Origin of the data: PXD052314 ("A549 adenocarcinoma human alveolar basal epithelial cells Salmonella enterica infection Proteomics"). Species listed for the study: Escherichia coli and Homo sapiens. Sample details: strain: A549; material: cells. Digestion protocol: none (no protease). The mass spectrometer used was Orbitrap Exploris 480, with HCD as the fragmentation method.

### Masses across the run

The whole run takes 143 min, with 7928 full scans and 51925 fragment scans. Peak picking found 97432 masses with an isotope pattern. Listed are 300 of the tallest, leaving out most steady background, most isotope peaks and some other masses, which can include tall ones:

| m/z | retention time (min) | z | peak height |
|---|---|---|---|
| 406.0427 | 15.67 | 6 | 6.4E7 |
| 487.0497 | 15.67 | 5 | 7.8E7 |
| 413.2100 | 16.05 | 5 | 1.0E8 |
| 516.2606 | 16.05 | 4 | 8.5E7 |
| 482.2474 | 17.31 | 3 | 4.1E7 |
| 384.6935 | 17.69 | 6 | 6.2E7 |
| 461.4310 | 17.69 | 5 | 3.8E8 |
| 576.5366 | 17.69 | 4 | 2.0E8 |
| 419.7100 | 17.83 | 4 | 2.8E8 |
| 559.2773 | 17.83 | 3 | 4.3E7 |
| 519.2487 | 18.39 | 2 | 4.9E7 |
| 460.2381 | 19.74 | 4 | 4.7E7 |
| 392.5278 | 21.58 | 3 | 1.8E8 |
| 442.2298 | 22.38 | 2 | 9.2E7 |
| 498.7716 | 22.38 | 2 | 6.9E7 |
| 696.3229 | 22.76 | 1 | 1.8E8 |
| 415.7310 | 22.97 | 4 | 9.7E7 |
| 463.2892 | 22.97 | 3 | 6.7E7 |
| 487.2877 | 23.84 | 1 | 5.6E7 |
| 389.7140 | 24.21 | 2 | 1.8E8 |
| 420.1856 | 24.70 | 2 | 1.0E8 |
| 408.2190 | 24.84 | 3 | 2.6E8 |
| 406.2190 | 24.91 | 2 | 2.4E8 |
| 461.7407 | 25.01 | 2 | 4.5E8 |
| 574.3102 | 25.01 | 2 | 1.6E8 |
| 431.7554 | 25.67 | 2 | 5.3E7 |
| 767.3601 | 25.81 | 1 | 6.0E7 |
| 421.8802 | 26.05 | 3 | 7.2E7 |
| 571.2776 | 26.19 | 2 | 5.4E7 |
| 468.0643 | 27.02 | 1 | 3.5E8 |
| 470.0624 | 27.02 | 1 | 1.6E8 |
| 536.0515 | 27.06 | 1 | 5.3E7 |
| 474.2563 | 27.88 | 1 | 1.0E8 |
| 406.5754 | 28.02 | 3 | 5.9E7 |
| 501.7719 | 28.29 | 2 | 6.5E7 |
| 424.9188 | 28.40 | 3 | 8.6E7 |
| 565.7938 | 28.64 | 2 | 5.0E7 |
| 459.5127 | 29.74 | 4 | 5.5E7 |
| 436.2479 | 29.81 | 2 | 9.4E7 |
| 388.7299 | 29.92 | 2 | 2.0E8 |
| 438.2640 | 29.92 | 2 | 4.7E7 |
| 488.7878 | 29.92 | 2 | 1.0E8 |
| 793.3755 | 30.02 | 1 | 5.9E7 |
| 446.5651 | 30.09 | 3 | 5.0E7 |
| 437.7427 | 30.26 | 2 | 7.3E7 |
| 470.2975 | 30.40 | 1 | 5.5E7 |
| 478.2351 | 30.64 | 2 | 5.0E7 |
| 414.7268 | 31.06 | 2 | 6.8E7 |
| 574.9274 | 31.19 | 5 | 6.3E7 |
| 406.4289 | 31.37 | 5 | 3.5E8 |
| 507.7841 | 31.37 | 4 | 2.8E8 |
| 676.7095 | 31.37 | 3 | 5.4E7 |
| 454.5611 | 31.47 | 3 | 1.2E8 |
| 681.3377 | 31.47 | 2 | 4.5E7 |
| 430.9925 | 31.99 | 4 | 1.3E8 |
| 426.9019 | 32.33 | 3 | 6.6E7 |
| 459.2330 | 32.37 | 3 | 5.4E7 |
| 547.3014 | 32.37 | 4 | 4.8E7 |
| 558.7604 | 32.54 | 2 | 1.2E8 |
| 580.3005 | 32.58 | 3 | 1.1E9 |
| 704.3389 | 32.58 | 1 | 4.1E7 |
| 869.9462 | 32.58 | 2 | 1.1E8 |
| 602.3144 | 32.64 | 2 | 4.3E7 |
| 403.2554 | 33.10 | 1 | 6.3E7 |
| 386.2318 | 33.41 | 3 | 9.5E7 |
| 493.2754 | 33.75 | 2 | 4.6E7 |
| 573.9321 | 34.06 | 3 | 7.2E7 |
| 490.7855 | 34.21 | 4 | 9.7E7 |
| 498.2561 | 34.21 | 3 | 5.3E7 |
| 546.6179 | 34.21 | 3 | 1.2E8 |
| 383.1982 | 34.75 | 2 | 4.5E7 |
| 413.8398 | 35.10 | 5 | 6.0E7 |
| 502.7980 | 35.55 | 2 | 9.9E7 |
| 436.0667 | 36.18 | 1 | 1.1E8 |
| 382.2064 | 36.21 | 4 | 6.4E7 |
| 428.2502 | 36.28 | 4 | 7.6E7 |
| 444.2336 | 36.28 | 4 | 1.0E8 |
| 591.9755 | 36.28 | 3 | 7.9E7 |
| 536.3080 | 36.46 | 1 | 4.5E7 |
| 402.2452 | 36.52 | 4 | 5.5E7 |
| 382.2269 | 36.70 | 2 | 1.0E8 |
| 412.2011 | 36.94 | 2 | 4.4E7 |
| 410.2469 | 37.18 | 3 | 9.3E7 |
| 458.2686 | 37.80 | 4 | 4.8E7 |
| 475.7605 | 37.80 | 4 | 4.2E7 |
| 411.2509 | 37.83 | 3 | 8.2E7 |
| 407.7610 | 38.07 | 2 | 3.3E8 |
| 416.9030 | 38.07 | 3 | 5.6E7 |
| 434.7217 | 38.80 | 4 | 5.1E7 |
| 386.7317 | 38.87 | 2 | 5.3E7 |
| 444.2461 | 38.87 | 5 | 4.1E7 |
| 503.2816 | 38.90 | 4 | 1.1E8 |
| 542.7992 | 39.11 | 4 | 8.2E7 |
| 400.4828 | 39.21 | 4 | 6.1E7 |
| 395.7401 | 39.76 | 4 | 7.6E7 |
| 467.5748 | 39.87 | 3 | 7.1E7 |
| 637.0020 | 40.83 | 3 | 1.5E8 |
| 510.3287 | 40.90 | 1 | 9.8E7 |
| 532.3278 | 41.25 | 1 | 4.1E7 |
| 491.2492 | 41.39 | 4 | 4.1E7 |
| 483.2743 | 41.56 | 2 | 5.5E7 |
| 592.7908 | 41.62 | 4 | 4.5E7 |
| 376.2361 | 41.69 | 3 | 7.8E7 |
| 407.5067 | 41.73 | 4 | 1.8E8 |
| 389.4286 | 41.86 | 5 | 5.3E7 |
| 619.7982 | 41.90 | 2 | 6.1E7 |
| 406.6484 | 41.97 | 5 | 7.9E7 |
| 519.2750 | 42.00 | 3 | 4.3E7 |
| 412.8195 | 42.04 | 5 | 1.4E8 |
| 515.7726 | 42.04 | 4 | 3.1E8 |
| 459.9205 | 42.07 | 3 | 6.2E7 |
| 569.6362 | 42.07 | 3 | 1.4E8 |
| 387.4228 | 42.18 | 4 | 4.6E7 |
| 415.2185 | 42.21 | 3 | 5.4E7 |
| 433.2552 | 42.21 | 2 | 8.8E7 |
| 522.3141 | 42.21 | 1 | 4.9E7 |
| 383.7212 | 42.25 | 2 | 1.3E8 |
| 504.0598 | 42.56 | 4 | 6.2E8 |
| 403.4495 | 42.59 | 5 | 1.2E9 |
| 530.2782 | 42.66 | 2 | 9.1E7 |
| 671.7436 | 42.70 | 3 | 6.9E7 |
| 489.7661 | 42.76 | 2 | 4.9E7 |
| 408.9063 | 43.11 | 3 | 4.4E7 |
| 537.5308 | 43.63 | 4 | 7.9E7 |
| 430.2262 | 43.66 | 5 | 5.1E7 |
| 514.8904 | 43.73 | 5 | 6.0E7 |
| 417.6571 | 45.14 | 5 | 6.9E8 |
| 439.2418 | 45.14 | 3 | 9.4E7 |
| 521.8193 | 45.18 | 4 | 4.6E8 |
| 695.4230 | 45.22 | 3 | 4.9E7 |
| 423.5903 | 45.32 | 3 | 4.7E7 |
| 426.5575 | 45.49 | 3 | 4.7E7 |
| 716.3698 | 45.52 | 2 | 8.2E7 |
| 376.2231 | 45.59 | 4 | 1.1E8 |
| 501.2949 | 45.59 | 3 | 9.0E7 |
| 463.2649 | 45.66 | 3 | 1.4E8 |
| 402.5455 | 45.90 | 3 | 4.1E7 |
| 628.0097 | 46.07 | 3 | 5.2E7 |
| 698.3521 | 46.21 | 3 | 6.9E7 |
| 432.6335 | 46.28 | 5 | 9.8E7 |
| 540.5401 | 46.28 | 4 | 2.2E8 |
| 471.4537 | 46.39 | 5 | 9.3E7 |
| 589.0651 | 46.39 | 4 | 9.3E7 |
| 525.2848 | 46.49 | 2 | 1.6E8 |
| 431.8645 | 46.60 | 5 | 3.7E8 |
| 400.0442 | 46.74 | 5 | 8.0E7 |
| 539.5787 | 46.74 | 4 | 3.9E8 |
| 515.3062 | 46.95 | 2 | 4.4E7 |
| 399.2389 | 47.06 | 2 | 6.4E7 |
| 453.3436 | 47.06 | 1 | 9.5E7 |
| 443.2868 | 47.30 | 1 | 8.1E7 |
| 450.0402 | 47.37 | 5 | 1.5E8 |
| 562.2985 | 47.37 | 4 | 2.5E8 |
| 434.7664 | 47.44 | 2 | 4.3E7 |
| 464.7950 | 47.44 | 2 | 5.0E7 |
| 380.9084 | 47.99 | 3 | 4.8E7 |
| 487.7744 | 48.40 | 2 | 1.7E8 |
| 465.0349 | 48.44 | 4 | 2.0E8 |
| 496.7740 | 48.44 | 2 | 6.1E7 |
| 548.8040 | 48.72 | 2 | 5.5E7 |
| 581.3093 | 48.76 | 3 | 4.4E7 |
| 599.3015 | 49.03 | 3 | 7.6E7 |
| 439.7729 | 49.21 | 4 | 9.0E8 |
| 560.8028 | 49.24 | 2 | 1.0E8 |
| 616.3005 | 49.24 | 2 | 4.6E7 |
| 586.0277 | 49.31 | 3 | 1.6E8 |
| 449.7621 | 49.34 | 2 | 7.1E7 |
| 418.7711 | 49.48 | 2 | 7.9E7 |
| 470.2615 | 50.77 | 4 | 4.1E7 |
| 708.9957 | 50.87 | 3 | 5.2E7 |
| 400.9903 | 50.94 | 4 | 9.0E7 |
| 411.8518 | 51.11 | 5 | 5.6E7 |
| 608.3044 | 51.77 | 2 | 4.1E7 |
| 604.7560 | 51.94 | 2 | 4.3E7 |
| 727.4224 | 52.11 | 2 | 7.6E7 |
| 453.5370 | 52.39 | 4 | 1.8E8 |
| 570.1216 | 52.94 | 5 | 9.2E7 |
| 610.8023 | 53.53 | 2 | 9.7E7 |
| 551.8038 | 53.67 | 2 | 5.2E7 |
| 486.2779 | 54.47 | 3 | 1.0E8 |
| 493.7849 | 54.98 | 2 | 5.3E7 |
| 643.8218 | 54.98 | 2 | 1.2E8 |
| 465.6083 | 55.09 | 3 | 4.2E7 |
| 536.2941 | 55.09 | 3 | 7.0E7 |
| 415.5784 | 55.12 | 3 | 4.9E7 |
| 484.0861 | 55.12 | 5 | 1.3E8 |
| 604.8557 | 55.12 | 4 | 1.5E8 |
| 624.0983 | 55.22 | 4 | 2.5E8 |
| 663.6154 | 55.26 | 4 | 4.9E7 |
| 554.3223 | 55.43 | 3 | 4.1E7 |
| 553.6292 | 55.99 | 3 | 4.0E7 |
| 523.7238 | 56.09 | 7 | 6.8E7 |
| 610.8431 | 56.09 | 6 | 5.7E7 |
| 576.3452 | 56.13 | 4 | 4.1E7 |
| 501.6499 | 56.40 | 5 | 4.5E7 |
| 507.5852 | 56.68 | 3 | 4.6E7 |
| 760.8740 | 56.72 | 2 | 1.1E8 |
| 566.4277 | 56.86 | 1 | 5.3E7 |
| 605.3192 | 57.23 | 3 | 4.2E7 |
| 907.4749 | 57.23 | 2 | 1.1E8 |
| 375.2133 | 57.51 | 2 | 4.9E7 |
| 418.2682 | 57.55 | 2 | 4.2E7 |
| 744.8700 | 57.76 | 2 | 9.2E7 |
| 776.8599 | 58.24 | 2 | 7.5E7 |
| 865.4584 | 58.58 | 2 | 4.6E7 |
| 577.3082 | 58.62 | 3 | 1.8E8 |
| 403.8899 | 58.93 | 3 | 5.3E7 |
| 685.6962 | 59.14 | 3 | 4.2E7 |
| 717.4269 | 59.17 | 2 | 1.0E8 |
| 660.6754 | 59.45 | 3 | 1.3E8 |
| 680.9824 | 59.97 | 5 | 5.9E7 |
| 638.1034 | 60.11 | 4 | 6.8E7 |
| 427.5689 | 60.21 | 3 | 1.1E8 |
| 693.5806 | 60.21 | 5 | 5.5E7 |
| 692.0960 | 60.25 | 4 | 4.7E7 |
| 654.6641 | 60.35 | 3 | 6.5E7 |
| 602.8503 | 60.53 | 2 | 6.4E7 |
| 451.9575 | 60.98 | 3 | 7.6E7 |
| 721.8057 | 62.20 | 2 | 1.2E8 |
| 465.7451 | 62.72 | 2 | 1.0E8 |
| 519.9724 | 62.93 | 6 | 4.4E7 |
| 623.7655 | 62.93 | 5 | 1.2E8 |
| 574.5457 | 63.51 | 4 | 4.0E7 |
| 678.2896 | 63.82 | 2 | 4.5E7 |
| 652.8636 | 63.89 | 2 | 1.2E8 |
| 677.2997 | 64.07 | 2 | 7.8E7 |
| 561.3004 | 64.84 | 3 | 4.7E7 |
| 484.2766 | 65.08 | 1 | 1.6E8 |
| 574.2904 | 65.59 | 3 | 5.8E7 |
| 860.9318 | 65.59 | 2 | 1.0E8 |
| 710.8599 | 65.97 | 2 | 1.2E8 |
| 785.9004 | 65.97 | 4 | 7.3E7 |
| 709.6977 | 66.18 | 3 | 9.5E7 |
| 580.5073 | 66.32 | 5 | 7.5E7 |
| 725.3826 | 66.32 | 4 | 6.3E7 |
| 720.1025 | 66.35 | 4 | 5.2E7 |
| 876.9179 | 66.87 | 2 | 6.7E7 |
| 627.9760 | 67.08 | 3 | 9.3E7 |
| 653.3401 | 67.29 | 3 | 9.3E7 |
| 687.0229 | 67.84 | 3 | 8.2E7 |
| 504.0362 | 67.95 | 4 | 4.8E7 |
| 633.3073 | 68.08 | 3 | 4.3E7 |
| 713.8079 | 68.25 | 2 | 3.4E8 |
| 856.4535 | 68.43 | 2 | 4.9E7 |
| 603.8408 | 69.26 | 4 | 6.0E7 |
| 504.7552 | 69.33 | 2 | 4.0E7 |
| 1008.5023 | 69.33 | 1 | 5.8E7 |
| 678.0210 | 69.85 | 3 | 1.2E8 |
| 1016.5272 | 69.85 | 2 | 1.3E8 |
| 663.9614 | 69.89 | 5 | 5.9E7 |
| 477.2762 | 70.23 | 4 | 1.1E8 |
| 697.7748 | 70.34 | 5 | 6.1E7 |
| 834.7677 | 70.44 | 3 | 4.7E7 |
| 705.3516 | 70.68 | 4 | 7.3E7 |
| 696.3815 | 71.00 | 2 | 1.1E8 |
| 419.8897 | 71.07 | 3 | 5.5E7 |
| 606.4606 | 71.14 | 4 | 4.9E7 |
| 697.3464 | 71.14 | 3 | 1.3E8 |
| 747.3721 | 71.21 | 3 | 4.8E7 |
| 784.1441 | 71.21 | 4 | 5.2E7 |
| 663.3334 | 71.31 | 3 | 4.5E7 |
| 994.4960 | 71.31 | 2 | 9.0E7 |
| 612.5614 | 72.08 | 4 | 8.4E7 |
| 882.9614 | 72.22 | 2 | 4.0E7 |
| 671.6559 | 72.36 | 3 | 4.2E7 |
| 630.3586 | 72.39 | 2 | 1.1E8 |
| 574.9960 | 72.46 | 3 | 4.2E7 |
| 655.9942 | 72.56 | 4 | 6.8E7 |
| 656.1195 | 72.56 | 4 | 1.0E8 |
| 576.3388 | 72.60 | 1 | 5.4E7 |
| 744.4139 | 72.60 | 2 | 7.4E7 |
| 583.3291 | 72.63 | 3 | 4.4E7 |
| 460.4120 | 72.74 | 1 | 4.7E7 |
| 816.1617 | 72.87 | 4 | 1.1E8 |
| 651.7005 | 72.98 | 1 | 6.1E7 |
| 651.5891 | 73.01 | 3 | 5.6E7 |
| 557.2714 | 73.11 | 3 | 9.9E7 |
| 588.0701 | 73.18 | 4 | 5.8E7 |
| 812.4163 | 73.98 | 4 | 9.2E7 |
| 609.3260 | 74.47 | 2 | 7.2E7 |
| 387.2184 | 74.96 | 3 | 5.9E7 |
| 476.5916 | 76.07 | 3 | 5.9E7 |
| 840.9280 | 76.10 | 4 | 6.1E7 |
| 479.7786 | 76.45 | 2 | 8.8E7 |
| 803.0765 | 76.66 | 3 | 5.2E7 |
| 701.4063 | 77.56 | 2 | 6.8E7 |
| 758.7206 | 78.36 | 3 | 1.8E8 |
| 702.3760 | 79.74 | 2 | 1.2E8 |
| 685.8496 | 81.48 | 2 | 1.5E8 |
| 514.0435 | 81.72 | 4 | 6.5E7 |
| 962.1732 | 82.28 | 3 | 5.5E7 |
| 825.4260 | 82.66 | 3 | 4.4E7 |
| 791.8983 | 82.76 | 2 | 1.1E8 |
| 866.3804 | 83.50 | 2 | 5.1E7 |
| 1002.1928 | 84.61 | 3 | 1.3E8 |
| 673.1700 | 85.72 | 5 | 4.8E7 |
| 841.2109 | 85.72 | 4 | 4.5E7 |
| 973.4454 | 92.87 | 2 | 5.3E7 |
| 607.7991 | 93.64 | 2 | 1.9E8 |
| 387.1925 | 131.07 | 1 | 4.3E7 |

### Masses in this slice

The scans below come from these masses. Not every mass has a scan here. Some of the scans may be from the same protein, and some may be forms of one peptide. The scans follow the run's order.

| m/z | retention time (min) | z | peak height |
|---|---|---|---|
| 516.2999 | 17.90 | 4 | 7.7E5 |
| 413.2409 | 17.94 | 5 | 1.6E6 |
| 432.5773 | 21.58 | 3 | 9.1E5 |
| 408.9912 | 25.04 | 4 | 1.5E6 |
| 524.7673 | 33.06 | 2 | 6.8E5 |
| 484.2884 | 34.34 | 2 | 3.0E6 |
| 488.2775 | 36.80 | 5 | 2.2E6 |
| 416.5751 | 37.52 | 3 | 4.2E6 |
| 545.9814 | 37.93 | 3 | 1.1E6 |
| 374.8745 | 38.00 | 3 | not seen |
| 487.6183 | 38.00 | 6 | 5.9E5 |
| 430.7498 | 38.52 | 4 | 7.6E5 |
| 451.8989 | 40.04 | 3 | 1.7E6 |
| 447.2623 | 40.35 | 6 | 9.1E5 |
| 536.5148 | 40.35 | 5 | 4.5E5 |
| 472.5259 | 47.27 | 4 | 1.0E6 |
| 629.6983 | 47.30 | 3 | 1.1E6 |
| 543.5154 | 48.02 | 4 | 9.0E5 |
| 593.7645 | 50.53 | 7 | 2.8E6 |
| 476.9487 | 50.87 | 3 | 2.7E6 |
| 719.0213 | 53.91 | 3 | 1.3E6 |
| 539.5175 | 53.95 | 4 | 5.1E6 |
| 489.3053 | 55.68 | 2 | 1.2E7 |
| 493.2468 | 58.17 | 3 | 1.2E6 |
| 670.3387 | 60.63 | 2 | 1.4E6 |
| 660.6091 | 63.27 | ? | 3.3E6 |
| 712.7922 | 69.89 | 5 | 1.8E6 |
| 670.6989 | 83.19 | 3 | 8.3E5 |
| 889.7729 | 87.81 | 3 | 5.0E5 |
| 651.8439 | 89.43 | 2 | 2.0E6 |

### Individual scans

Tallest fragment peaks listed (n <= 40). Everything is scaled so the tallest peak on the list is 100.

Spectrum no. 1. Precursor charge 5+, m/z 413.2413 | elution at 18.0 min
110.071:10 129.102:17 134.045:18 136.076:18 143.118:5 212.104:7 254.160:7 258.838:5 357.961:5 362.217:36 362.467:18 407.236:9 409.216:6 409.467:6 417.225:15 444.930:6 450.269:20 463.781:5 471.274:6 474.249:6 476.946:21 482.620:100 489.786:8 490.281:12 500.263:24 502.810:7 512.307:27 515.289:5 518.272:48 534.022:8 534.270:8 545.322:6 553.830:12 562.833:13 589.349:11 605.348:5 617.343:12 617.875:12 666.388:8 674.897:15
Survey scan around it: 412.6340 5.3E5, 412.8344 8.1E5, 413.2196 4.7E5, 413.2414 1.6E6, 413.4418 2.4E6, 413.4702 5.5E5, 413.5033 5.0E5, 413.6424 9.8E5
Annotated peaks:
* 489.786 = y8++
* 553.830 = y9++
* 617.875 = y10++
* 674.897 = y11++
* 450.269 = y11+++
* 482.620 = y12+++
* 254.160 = b2
* 417.225 = b3
* 518.272 = b4
* 617.343 = b5
* 362.217 = b9+++
* 534.270 = y4-NH3
* 545.322 = y9-NH3++
* 666.388 = y11-NH3++
* 500.263 = b4-H2O
* 490.281 = a4
* 589.349 = a5
* 212.104 = internal PN
* 136.076 = Y immonium
Rank 1: RPYTVPNKKGTRLGRYR (very high)
Source protein: Proteasome subunit beta type-7 (PSMB7, Q99436)

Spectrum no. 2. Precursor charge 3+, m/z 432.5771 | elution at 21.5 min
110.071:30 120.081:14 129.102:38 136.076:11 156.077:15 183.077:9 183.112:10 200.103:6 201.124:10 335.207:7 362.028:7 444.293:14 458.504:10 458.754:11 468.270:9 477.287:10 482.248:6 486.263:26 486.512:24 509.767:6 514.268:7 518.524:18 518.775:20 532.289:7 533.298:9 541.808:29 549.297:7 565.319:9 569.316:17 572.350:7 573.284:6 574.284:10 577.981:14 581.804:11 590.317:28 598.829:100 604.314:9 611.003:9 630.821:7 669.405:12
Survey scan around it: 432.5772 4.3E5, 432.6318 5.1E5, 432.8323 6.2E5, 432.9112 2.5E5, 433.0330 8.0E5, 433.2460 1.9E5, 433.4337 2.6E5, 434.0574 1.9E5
Annotated peaks:
* 444.293 = y4
* 572.350 = y5
* 669.405 = y6
* 335.207 = y6++
* 477.287 = y8++
* 541.808 = y9++
* 598.829 = y10++
* 533.298 = y9-NH3++
* 590.317 = y10-NH3++
Rank 1: VNERQPQARVV (very high)
Source protein: Platelet-activating factor acetylhydrolase IB subunit alpha1 (PAFAH1B3, Q15102)

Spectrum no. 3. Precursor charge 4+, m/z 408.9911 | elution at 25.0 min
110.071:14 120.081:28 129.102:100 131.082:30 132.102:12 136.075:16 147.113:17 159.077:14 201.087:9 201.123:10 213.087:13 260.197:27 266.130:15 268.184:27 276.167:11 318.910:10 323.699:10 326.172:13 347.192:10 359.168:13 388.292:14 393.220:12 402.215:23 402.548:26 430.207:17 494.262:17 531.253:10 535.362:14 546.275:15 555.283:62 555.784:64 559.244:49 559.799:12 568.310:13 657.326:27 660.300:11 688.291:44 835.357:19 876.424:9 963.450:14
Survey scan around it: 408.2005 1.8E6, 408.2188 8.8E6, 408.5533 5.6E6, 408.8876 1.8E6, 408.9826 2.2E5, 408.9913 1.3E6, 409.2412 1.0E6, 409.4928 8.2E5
Annotated peaks:
* 147.113 = y1
* 213.087 = b2
* 326.172 = b3
* 129.102 = y1-H2O
* 110.071 = H immonium
Rank 1: PDLIQKGVIQHKEK (low)
Source protein: Ubiquitin-fold modifier-conjugating enzyme 1 (UFC1, Q9Y3C8), if the peptide is right

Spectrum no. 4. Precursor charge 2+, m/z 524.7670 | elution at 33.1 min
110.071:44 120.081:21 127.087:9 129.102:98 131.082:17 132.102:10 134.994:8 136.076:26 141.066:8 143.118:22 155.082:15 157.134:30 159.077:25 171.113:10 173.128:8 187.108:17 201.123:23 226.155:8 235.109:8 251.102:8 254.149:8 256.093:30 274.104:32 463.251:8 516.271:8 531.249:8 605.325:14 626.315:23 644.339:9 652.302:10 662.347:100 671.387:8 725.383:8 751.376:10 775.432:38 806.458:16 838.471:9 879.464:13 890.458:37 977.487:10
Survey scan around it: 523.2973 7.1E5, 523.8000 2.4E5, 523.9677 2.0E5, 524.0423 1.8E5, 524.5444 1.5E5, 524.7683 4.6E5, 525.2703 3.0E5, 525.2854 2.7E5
Annotated peaks:
* 132.102 = y1
* 605.325 = y5
* 662.347 = y6
* 775.432 = y7
* 890.458 = y8
* 977.487 = y9
* 159.077 = b2
* 274.104 = b3
* 644.339 = y6-H2O
* 141.066 = b2-H2O
* 256.093 = b3-H2O
* 131.082 = a2
* 143.118 = internal LG-CO
* 171.113 = internal LG
Rank 1: ASDLGTRTDL (very high)
Source protein: Enhancer of mRNA-decapping protein 4 (EDC4, Q6P2E9)

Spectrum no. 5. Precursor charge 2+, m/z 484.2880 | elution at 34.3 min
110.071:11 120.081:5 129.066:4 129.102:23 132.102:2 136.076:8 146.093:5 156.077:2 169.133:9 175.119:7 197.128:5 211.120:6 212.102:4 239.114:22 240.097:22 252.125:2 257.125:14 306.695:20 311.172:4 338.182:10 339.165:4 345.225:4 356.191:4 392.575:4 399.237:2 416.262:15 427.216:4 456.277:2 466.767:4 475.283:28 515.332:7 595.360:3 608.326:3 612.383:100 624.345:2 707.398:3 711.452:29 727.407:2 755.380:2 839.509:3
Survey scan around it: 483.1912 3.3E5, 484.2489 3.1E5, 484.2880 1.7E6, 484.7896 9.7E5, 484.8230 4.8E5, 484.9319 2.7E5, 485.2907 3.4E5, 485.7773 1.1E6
Annotated peaks:
* 175.119 = y1
* 345.225 = y3
* 416.262 = y4
* 515.332 = y5
* 612.383 = y6
* 306.695 = y6++
* 711.452 = y7
* 839.509 = y8
* 257.125 = b2
* 356.191 = b3
* 399.237 = y4-NH3
* 595.360 = y6-NH3
* 239.114 = b2-H2O
* 240.097 = b2-NH3
* 338.182 = b3-H2O
* 339.165 = b3-NH3
* 475.283 = precursor-H2O++
* 129.066 = internal AG
* 169.133 = internal VP-CO
* 197.128 = internal VP
Rank 1: QQVPVAGIR (very high)
Source protein: Mediator of RNA polymerase II transcription subunit 20 (MED20, Q9H944)

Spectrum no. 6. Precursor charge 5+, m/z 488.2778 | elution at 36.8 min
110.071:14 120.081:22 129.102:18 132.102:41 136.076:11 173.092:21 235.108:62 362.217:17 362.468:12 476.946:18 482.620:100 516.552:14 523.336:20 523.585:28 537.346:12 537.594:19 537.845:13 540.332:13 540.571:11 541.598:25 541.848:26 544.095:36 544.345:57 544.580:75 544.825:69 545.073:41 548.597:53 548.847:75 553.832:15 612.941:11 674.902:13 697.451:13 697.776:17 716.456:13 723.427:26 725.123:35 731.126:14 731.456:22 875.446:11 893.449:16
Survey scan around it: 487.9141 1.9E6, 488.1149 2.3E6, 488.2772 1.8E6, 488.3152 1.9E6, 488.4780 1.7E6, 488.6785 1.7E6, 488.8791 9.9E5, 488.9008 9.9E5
Relative to scan 1, the neutral mass is about 375.18 Da heavier. The peaks in common include scan 1's y9++, y11++ and y12+++. Moved by the same mass: scan 1's b4 to 893.449 (b7 here).
Annotated peaks:
* 553.832 = y9++
* 674.902 = y11++
* 723.427 = y12++
* 482.620 = y12+++
* 893.449 = b7
* 544.825 = y9-H2O++
* 875.446 = b7-H2O
* 235.108 = a2
* 120.081 = F immonium
* 136.076 = Y immonium
Rank 1: DFLRPYTVPNKKGTRLGRYR (low)
Source protein: Proteasome subunit beta type-7 (PSMB7, Q99436), if the peptide is right

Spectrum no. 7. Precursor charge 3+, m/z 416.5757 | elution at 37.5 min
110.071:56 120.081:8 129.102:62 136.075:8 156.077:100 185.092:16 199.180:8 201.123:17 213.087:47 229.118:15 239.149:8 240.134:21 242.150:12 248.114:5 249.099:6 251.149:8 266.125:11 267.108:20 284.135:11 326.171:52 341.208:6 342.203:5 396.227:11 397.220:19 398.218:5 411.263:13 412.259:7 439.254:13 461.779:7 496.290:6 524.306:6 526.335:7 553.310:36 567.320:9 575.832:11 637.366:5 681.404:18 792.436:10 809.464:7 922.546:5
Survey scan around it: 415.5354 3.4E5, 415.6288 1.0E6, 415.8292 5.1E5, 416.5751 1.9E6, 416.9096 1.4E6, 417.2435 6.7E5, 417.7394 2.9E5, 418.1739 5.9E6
Annotated peaks:
* 156.077 = y1
* 284.135 = y2
* 397.220 = y3
* 496.290 = y4
* 553.310 = y5
* 681.404 = y6
* 341.208 = y6++
* 809.464 = y7
* 922.546 = y8
* 461.779 = y8++
* 575.832 = y10++
* 213.087 = b2
* 326.171 = b3
* 439.254 = b4
* 567.320 = b5
* 266.125 = y2-H2O
* 267.108 = y2-NH3
* 240.134 = y4-NH3++
* 792.436 = y7-NH3
* 185.092 = a2
* 411.263 = a4
* 201.123 = internal DL-CO
* 229.118 = internal DL
* 242.150 = internal IQ
* 342.203 = internal DLI
* 110.071 = H immonium
Rank 1: PDLIQKGVIQH (very high)
Source protein: Ubiquitin-fold modifier-conjugating enzyme 1 (UFC1, Q9Y3C8)

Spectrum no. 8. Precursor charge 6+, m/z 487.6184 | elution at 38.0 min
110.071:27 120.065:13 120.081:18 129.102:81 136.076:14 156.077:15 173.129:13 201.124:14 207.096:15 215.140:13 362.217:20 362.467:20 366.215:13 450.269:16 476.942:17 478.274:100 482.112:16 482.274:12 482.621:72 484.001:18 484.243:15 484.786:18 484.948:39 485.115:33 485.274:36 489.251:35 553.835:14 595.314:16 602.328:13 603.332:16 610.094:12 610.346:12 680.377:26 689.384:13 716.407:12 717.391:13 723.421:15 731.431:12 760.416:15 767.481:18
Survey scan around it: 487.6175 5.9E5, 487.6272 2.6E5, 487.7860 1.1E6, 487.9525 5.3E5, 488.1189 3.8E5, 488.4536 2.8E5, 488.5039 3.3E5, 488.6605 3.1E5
Against scan 1, the neutral mass is about 858.50 Da heavier. The peaks in common include that scan's y9++, y11+++ and y12+++.
Annotated peaks:
* 553.835 = y9++
* 450.269 = y11+++
* 723.421 = y12++
* 482.621 = y12+++
* 680.377 = b11-NH3++
* 484.786 = precursor-NH3^6
* 120.081 = F immonium
* 136.076 = Y immonium
* 484.948 = precursor-NH3^6 iso1
* 485.115 = precursor-NH3^6 iso2
Rank 1: KNKLDFLRPYTVPNKKGTRLGRYR (low)
Source protein: Proteasome subunit beta type-7 (PSMB7, Q99436), if the peptide is right

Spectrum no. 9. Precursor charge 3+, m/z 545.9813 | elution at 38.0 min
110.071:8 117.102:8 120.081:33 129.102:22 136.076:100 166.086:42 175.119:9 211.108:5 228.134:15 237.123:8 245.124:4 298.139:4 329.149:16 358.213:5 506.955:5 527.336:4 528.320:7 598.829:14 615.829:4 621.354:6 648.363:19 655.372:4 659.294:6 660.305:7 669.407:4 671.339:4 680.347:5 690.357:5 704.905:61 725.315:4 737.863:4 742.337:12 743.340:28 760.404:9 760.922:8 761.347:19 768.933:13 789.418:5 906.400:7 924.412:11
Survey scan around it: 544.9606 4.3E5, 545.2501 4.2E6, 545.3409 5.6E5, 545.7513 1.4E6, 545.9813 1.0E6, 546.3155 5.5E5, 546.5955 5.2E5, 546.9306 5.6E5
Annotated peaks:
* 669.407 = y6
* 598.829 = y10++
* 648.363 = y11++
* 704.905 = y12++
* 768.933 = y13++
* 228.134 = b2
* 211.108 = b2-NH3
Rank 1: VQLVNERQPQARVV (high)
Source protein: Platelet-activating factor acetylhydrolase IB subunit alpha1 (PAFAH1B3, Q15102)

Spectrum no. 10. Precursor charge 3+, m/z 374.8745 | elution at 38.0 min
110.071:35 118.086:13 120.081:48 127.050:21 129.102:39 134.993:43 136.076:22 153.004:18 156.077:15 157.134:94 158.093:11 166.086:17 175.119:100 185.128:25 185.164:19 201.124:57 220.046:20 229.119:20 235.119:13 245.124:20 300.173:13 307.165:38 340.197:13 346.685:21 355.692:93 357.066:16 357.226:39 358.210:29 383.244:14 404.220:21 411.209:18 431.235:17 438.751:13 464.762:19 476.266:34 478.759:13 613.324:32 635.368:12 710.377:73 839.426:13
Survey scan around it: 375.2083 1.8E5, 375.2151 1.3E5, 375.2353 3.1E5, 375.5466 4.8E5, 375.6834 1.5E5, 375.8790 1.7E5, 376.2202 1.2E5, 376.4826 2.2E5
Annotated peaks:
* 476.266 = y4
* 613.324 = y5
* 307.165 = y5++
* 710.377 = y6
* 355.692 = y6++
* 839.426 = y7
* 185.128 = b2
* 411.209 = y7-H2O++
* 157.134 = a2
* 110.071 = H immonium
Rank 1: ALVEPHGRIM (very high)
Source protein: Serine hydroxymethyltransferase, cytosolic (SHMT1, P34896)

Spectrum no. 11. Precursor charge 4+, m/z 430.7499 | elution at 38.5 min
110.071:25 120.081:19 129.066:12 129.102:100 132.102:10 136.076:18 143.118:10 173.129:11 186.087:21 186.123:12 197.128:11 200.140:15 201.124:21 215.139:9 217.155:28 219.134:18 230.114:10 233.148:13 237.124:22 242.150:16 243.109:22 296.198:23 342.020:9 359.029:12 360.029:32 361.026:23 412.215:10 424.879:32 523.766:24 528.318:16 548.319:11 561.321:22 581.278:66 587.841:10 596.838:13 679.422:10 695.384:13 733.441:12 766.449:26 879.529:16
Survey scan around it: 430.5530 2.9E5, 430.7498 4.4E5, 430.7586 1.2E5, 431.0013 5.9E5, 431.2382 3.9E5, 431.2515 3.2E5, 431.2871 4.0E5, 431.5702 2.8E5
Annotated peaks:
* 132.102 = y1
* 219.134 = y2
* 679.422 = y6
* 766.449 = y7
* 879.529 = y8
* 561.321 = y11++
* 596.838 = y12++
* 200.140 = b2
* 528.318 = b5
* 201.124 = y2-H2O
* 587.841 = y12-H2O++
* 412.215 = b4-NH3
* 695.384 = b8-H2O
* 186.087 = internal AGG
* 243.109 = internal GGQ
* 120.081 = F immonium
Rank 1: AKTQVAGGQLSFKGKSL (very high)
Source protein: Ran GTPase-activating protein 1 (RANGAP1, P46060)

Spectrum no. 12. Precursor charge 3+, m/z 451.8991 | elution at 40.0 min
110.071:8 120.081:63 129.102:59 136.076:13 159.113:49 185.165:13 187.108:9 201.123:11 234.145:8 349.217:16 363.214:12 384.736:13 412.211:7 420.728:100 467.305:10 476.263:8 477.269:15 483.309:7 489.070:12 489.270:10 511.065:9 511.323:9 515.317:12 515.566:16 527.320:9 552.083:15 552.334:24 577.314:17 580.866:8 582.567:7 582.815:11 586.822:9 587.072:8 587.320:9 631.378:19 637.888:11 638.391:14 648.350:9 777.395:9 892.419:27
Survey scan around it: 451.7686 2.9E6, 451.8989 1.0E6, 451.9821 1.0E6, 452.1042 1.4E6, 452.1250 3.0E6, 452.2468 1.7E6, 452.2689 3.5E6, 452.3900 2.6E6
Annotated peaks:
* 476.263 = y4
* 577.314 = y5
* 648.350 = y6
* 777.395 = y7
* 892.419 = y8
* 187.108 = b2
* 159.113 = a2
* 120.081 = F immonium
Rank 1: SVFKDEATVRMA (very high)
Source protein: Ran GTPase-activating protein 1 (RANGAP1, P46060)

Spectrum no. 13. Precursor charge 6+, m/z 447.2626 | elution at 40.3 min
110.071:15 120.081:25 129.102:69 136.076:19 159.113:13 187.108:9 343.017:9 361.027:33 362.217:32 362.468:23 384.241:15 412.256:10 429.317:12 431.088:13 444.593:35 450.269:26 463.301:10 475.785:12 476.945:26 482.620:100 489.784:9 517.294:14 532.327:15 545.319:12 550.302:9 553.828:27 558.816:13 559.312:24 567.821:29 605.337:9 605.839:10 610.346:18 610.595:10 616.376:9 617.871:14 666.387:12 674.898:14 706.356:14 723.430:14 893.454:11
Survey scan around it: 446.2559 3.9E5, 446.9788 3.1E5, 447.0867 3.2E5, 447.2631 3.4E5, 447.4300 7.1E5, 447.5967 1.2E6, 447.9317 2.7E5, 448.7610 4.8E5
Against scan 1, the neutral mass is about 616.36 Da heavier. The peaks in common include that scan's y8++, y9++, y10++, y11++, y11+++ and y12+++.
Annotated peaks:
* 489.784 = y8++
* 553.828 = y9++
* 617.871 = y10++
* 412.256 = y10+++
* 674.898 = y11++
* 450.269 = y11+++
* 723.430 = y12++
* 482.620 = y12+++
* 517.294 = b8++
* 567.821 = b9++
* 545.319 = y9-NH3++
* 666.387 = y11-NH3++
* 558.816 = b9-H2O++
* 559.312 = b9-NH3++
* 120.081 = F immonium
* 136.076 = Y immonium
Rank 1: KLDFLRPYTVPNKKGTRLGRYR (high)
Source protein: Proteasome subunit beta type-7 (PSMB7, Q99436)

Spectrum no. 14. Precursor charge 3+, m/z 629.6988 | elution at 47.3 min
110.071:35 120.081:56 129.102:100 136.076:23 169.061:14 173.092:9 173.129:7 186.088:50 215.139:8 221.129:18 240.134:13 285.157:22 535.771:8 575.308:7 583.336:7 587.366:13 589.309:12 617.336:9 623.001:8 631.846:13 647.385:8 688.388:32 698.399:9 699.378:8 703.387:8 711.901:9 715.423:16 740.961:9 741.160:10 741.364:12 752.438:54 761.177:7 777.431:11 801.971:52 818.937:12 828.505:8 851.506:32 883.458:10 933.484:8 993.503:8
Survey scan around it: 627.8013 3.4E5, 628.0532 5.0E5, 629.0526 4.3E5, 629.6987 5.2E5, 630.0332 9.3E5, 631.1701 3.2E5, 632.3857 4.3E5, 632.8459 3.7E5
Annotated peaks:
* 993.503 = y9
* 575.308 = y10++
* 631.846 = y11++
* 688.388 = y12++
* 752.438 = y13++
* 801.971 = y14++
* 851.506 = y15++
* 186.088 = b2
* 285.157 = b3
* 169.061 = b2-NH3
* 173.092 = internal TA
* 136.076 = Y immonium
Rank 1: GQVVKIIRPSETAGRYI (high)
Source protein: DNA-directed RNA polymerases I, II, and III subunit RPABC1 (POLR2E, P19388)

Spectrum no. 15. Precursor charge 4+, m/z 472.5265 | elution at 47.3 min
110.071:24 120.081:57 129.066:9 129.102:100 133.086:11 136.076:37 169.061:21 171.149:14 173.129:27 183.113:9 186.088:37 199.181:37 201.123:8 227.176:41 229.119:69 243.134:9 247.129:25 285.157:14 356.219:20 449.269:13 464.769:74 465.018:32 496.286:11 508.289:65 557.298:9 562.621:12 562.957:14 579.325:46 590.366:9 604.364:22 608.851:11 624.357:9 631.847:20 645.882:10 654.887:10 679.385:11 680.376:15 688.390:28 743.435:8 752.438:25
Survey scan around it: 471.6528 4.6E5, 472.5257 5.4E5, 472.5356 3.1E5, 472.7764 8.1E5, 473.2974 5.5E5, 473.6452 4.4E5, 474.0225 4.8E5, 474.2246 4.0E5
Same neutral mass as scan 14, in a different charge state and at about the same time. Recurring here: scan 14's b2, b3, y11++, y12++ and y13++.
Annotated peaks:
* 508.289 = y4
* 579.325 = y5
* 680.376 = y6
* 631.847 = y11++
* 688.390 = y12++
* 752.438 = y13++
* 186.088 = b2
* 285.157 = b3
* 604.364 = b11++
* 654.887 = b12++
* 679.385 = y12-H2O++
* 743.435 = y13-H2O++
* 169.061 = b2-NH3
* 645.882 = b12-H2O++
* 136.076 = Y immonium
Rank 1: GQVVKIIRPSETAGRYI (very high)
Source protein: DNA-directed RNA polymerases I, II, and III subunit RPABC1 (POLR2E, P19388)

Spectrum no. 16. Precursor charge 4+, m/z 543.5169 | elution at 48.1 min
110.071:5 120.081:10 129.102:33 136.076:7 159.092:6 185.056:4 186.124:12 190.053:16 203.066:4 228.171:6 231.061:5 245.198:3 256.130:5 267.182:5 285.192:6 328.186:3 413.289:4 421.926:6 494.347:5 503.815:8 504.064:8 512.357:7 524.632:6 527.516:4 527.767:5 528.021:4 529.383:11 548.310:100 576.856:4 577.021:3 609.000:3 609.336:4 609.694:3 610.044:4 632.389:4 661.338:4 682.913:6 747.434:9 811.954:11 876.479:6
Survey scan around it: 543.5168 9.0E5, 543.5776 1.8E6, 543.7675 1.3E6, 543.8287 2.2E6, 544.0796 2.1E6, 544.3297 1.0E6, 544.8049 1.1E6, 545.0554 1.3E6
Annotated peaks:
* 632.389 = y9++
* 421.926 = y9+++
* 682.913 = y10++
* 747.434 = y11++
* 811.954 = y12++
* 876.479 = y13++
* 661.338 = y15+++
* 190.053 = b1
* 527.516 = precursor-CH4SO++++
* 136.076 = Y immonium
* 159.092 = W immonium
* 527.767 = precursor-CH4SO++++ iso1
* 528.021 = precursor-CH4SO++++ iso2
Rank 1: [+42.0106]-M[+15.9949]DDEEETYRLWKIRKT (high)
Source protein: DNA-directed RNA polymerases I, II, and III subunit RPABC1 (POLR2E, P19388)

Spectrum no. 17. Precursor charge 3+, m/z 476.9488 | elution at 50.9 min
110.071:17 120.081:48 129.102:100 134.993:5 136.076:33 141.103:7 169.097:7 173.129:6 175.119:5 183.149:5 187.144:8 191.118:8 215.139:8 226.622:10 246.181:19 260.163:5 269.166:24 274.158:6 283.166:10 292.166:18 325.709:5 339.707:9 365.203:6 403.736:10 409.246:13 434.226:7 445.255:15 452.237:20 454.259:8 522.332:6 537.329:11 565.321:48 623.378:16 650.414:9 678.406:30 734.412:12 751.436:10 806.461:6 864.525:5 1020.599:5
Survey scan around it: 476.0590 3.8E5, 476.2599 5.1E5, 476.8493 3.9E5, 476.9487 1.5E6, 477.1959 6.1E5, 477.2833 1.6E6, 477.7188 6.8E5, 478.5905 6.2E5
Annotated peaks:
* 246.181 = y2
* 409.246 = y3
* 522.332 = y4
* 623.378 = y5
* 751.436 = y6
* 864.525 = y7
* 365.203 = b3
* 452.237 = b4
* 226.622 = b4++
* 565.321 = b5
* 283.166 = b5++
* 678.406 = b6
* 339.707 = b6++
* 806.461 = b7
* 403.736 = b7++
* 454.259 = b8++
* 1020.599 = b9
* 734.412 = y6-NH3
* 434.226 = b4-H2O
* 274.158 = b5-H2O++
* 445.255 = b8-H2O++
* 537.329 = a5
* 650.414 = a6
* 187.144 = internal TL-CO
* 215.139 = internal TL
* 292.166 = internal YK
* 110.071 = H immonium
* 136.076 = Y immonium
Rank 1: ARHSLLQTLYKV (very high)
Source protein: Ran GTPase-activating protein 1 (RANGAP1, P46060)

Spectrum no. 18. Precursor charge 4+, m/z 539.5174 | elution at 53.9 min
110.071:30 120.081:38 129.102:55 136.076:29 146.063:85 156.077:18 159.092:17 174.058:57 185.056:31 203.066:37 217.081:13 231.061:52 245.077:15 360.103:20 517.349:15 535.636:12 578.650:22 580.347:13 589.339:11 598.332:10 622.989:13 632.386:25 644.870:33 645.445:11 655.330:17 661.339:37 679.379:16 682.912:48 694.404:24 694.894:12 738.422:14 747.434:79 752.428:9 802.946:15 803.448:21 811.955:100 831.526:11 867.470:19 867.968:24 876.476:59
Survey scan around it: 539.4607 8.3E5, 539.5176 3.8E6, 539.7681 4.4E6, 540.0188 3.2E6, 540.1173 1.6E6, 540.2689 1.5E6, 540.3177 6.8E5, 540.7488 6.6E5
Relative to scan 16, the neutral mass is about 16.00 Da lighter. The peaks in common include scan 16's y9++, y10++, y11++, y12++, y13++ and y15+++. Moved by the same mass: that scan's b1 to 174.058.
Annotated peaks:
* 517.349 = y4
* 645.445 = y5
* 831.526 = y6
* 632.386 = y9++
* 682.912 = y10++
* 747.434 = y11++
* 811.955 = y12++
* 876.476 = y13++
* 622.989 = y14+++
* 661.339 = y15+++
* 174.058 = b1
* 738.422 = y11-H2O++
* 802.946 = y12-H2O++
* 803.448 = y12-NH3++
* 867.470 = y13-H2O++
* 867.968 = y13-NH3++
* 146.063 = a1
* 203.066 = internal DD-CO
* 217.081 = internal DE-CO
* 231.061 = internal DD
* 245.077 = internal DE
* 360.103 = internal DDE
* 136.076 = Y immonium
* 159.092 = W immonium
Rank 1: [+42.0106]-MDDEEETYRLWKIRKT (very high)
Source protein: DNA-directed RNA polymerases I, II, and III subunit RPABC1 (POLR2E, P19388)

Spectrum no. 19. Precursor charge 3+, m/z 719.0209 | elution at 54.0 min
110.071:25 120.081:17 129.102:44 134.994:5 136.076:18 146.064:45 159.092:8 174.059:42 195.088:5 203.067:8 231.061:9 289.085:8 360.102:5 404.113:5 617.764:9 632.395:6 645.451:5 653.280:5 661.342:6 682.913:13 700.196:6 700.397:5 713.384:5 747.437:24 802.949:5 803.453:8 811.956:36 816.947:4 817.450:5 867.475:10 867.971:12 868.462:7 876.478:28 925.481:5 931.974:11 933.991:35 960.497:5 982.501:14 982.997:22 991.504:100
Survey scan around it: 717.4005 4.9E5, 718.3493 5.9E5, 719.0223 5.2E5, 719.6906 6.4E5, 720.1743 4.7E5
Same neutral mass as scan 18, at another charge and at about the same time. The peaks in common include that scan's b1, y9++, y10++, y11++, y12++, y13++ and y15+++.
Annotated peaks:
* 632.395 = y9++
* 682.913 = y10++
* 747.437 = y11++
* 811.956 = y12++
* 876.478 = y13++
* 933.991 = y14++
* 991.504 = y15++
* 661.342 = y15+++
* 174.059 = b1
* 289.085 = b2
* 404.113 = b3
* 802.949 = y12-H2O++
* 867.475 = y13-H2O++
* 867.971 = y13-NH3++
* 925.481 = y14-NH3++
* 982.501 = y15-H2O++
* 982.997 = y15-NH3++
* 146.064 = a1
* 203.067 = internal DD-CO
* 231.061 = internal DD
* 360.102 = internal DDE
* 136.076 = Y immonium
* 159.092 = W immonium
* 803.453 = y12-H2O++ iso1
Rank 1: [+42.0106]-MDDEEETYRLWKIRKT (very high)
Source protein: DNA-directed RNA polymerases I, II, and III subunit RPABC1 (POLR2E, P19388)

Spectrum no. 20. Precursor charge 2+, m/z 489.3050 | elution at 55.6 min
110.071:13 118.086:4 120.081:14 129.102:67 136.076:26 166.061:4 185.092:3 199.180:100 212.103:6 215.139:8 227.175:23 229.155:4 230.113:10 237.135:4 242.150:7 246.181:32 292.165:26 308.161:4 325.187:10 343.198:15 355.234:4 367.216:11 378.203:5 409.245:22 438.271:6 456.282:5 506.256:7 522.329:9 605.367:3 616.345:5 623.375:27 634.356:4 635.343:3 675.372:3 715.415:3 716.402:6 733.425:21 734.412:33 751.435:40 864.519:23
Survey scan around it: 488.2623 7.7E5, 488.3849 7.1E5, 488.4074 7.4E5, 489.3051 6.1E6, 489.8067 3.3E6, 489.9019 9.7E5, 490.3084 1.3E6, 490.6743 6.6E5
Against scan 17, this peptide measures about 451.23 Da lighter. The peaks in common include scan 17's y2, y3, y4, y5, y6 and y7. Shifted by that mass: scan 17's b6 to 227.175 (b2 here), b7 to 355.234 (b3 here).
Annotated peaks:
* 118.086 = y1
* 246.181 = y2
* 409.245 = y3
* 522.329 = y4
* 623.375 = y5
* 751.435 = y6
* 864.519 = y7
* 227.175 = b2
* 355.234 = b3
* 456.282 = b4
* 229.155 = y2-NH3
* 605.367 = y5-H2O
* 733.425 = y6-H2O
* 734.412 = y6-NH3
* 367.216 = y6-H2O++
* 438.271 = b4-H2O
* 199.180 = a2
* 212.103 = internal QT-H2O
* 215.139 = internal TL
* 230.113 = internal QT
* 242.150 = internal LQ
* 292.165 = internal YK
* 325.187 = internal LQT-H2O
* 343.198 = internal LQT
* 378.203 = internal TLY
* 136.076 = Y immonium
Rank 1: LLQTLYKV (very high)
Source protein: Ran GTPase-activating protein 1 (RANGAP1, P46060)

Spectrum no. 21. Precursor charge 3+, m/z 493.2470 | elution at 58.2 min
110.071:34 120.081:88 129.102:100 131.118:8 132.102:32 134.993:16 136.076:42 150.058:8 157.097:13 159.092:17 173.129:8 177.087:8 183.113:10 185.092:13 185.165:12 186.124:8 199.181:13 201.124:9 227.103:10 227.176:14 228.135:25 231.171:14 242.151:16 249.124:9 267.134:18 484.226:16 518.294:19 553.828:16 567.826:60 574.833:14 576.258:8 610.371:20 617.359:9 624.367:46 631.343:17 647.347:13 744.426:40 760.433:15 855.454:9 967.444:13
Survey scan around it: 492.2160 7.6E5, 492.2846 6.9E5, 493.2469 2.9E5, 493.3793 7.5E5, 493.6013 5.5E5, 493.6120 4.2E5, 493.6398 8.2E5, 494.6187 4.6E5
Annotated peaks:
* 967.444 = y8
* 484.226 = y8++
* 576.258 = y10++
* 228.135 = b3
* 110.071 = H immonium
* 120.081 = F immonium
Rank 1: AGVVPSPFEHCHVV (low)
Source protein: Serine hydroxymethyltransferase, cytosolic (SHMT1, P34896), if the peptide is right

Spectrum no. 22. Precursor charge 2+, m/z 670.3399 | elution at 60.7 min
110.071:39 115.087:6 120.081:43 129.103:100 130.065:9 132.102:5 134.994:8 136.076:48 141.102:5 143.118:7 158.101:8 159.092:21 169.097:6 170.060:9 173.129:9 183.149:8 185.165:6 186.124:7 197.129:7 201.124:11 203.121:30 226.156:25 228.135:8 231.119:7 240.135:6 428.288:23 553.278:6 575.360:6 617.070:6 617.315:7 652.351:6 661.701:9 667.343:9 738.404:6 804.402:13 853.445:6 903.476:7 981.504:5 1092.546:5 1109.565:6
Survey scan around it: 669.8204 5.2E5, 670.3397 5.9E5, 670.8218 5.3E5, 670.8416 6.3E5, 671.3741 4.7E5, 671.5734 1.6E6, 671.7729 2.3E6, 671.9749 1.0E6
Annotated peaks:
* 132.102 = y1
* 428.288 = y4
* 575.360 = y5
* 853.445 = y7
* 981.504 = y8
* 1109.565 = y9
* 231.119 = b2
* 1092.546 = y9-NH3
* 203.121 = a2
* 120.081 = F immonium
* 136.076 = Y immonium
Rank 1: MVQQDYFPKAL (very high)
Source protein: Ran GTPase-activating protein 1 (RANGAP1, P46060)

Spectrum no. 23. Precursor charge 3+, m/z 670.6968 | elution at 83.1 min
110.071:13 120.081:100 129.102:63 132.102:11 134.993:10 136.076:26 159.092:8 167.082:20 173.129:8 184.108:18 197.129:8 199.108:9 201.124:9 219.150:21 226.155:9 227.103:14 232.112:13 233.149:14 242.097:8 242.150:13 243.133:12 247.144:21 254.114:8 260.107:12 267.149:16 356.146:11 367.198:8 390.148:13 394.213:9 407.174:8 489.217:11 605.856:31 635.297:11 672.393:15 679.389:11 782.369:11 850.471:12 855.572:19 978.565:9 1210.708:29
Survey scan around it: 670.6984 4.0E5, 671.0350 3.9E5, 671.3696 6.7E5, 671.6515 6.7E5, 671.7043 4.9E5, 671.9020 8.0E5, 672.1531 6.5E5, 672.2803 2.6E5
Annotated peaks:
* 132.102 = y1
* 233.149 = y2
* 855.572 = y8
* 1210.708 = y11
* 605.856 = y11++
* 679.389 = y12++
* 260.107 = b2
* 407.174 = b3
* 242.097 = b2-H2O
* 390.148 = b3-NH3
* 489.217 = b4-NH3
* 635.297 = b5-H2O
* 782.369 = b6-H2O
* 232.112 = a2
* 199.108 = internal PE-CO
* 219.150 = internal FV-CO
* 226.155 = internal PK
* 227.103 = internal PE
* 247.144 = internal FV
* 356.146 = internal PEE
* 394.213 = internal FVF
* 120.081 = F immonium
Rank 1: QMFVFFPEEPKVGIKTI (high)
Source protein: DNA-directed RNA polymerases I, II, and III subunit RPABC1 (POLR2E, P19388)

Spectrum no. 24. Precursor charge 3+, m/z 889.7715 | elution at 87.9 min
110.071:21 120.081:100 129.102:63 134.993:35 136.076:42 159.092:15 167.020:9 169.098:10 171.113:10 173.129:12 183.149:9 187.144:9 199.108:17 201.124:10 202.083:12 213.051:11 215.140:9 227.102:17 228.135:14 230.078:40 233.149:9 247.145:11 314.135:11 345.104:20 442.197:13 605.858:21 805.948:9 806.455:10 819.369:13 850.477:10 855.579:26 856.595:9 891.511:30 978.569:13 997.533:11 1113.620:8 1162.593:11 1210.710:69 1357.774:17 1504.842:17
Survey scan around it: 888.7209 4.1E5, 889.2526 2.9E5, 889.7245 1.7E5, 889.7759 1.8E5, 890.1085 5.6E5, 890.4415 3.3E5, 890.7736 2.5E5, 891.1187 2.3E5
Compared with scan 23, this peptide measures about 657.22 Da heavier. Recurring here: that scan's y2, y8, y11 and y11++.
Annotated peaks:
* 233.149 = y2
* 855.579 = y8
* 1210.710 = y11
* 605.858 = y11++
* 1357.774 = y12
* 1504.842 = y13
* 230.078 = b2
* 345.104 = b3
* 215.140 = y2-H2O
* 213.051 = b2-NH3
* 202.083 = a2
* 171.113 = internal GI
* 199.108 = internal PT
* 227.102 = internal PE
* 247.145 = internal FV
* 314.135 = internal DPT
* 442.197 = internal PTDQ
* 120.081 = F immonium
Rank 1: NDDPTDQMFVFFPEEPKVGIKTI (high)
Source protein: DNA-directed RNA polymerases I, II, and III subunit RPABC1 (POLR2E, P19388)

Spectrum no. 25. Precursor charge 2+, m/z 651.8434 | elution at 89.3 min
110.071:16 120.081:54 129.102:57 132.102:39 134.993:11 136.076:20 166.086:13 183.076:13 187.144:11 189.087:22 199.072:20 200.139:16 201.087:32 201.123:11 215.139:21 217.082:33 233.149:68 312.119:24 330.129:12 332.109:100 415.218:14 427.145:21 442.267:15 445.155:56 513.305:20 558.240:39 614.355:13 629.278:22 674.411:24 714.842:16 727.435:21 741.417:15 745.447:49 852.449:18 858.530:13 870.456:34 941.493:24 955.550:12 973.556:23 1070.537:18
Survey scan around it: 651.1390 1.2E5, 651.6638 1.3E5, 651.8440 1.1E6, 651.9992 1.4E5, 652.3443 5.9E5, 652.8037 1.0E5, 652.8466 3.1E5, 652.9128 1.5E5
Annotated peaks:
* 132.102 = y1
* 233.149 = y2
* 674.411 = y6
* 745.447 = y7
* 858.530 = y8
* 973.556 = y9
* 201.087 = b2
* 330.129 = b3
* 445.155 = b4
* 558.240 = b5
* 629.278 = b6
* 870.456 = b8
* 941.493 = b9
* 1070.537 = b10
* 215.139 = y2-H2O
* 415.218 = y4-H2O
* 727.435 = y7-H2O
* 955.550 = y9-H2O
* 183.076 = b2-H2O
* 312.119 = b3-H2O
* 427.145 = b4-H2O
* 852.449 = b8-H2O
* 189.087 = internal SE-CO
* 199.072 = internal SE-H2O
* 200.139 = internal AK
* 217.082 = internal SE
* 332.109 = internal SED
* 442.267 = internal KLAE
Rank 1: [+42.0106]-ASEDIAKLAETL (very high)
Source protein: Ran GTPase-activating protein 1 (RANGAP1, P46060)

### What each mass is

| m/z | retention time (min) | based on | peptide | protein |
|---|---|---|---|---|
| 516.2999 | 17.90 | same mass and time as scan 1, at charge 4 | RPYTVPNKKGTRLGRYR | PSMB7 |
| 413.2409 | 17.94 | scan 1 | RPYTVPNKKGTRLGRYR | PSMB7 |
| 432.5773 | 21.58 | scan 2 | VNERQPQARVV | PAFAH1B3 |
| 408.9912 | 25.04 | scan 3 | PDLIQKGVIQHKEK (uncertain) | UFC1, if the peptide is right |
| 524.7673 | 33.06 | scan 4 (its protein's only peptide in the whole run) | ASDLGTRTDL | EDC4 (rests on one peptide) |
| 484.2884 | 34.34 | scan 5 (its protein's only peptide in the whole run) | QQVPVAGIR | MED20 (rests on one peptide) |
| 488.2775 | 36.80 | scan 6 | DFLRPYTVPNKKGTRLGRYR (uncertain) | PSMB7, if the peptide is right |
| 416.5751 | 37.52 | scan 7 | PDLIQKGVIQH | UFC1 |
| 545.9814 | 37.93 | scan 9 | VQLVNERQPQARVV | PAFAH1B3 |
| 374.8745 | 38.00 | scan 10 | ALVEPHGRIM | SHMT1 |
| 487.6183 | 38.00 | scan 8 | KNKLDFLRPYTVPNKKGTRLGRYR (uncertain) | PSMB7, if the peptide is right |
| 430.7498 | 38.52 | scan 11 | AKTQVAGGQLSFKGKSL | RANGAP1 |
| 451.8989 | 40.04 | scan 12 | SVFKDEATVRMA | RANGAP1 |
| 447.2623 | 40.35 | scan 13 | KLDFLRPYTVPNKKGTRLGRYR | PSMB7 |
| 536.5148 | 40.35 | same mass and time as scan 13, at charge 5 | KLDFLRPYTVPNKKGTRLGRYR | PSMB7 |
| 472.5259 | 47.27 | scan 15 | GQVVKIIRPSETAGRYI | POLR2E |
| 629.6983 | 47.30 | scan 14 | GQVVKIIRPSETAGRYI | POLR2E |
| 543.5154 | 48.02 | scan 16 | [+42.0106]-M[+15.9949]DDEEETYRLWKIRKT | POLR2E |
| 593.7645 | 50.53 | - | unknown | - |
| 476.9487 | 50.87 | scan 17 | ARHSLLQTLYKV | RANGAP1 |
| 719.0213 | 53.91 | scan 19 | [+42.0106]-MDDEEETYRLWKIRKT | POLR2E |
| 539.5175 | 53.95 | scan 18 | [+42.0106]-MDDEEETYRLWKIRKT | POLR2E |
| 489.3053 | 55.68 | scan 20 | LLQTLYKV | RANGAP1 |
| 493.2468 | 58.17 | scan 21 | AGVVPSPFEHCHVV (uncertain) | SHMT1, if the peptide is right |
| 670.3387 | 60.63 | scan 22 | MVQQDYFPKAL | RANGAP1 |
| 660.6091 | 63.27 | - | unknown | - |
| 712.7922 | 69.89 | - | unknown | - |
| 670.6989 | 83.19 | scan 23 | QMFVFFPEEPKVGIKTI | POLR2E |
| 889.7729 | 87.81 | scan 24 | NDDPTDQMFVFFPEEPKVGIKTI | POLR2E |
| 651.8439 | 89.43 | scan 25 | [+42.0106]-ASEDIAKLAETL | RANGAP1 |

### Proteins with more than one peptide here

- Scans 1 and 13: 2 peptides of Proteasome subunit beta type-7 (PSMB7, Q99436). These scans cover residues 225-246 of its 277 residues. Scans 6 and 8 may belong here too.
- Scans 2 and 9: 2 peptides of Platelet-activating factor acetylhydrolase IB subunit alpha1 (PAFAH1B3, Q15102). These scans cover residues 121-134 of its 231 residues.
- Scans 11, 12, 17, 20, 22 and 25: 6 peptides of Ran GTPase-activating protein 1 (RANGAP1, P46060). These scans cover residues 2-30, 478-489, 545-555 and 576-587 of its 587 residues.
- Scans 14, 15, 16, 18, 19, 23 and 24: 4 peptides of DNA-directed RNA polymerases I, II, and III subunit RPABC1 (POLR2E, P19388). These scans cover residues 1-16, 65-87 and 188-204 of its 210 residues.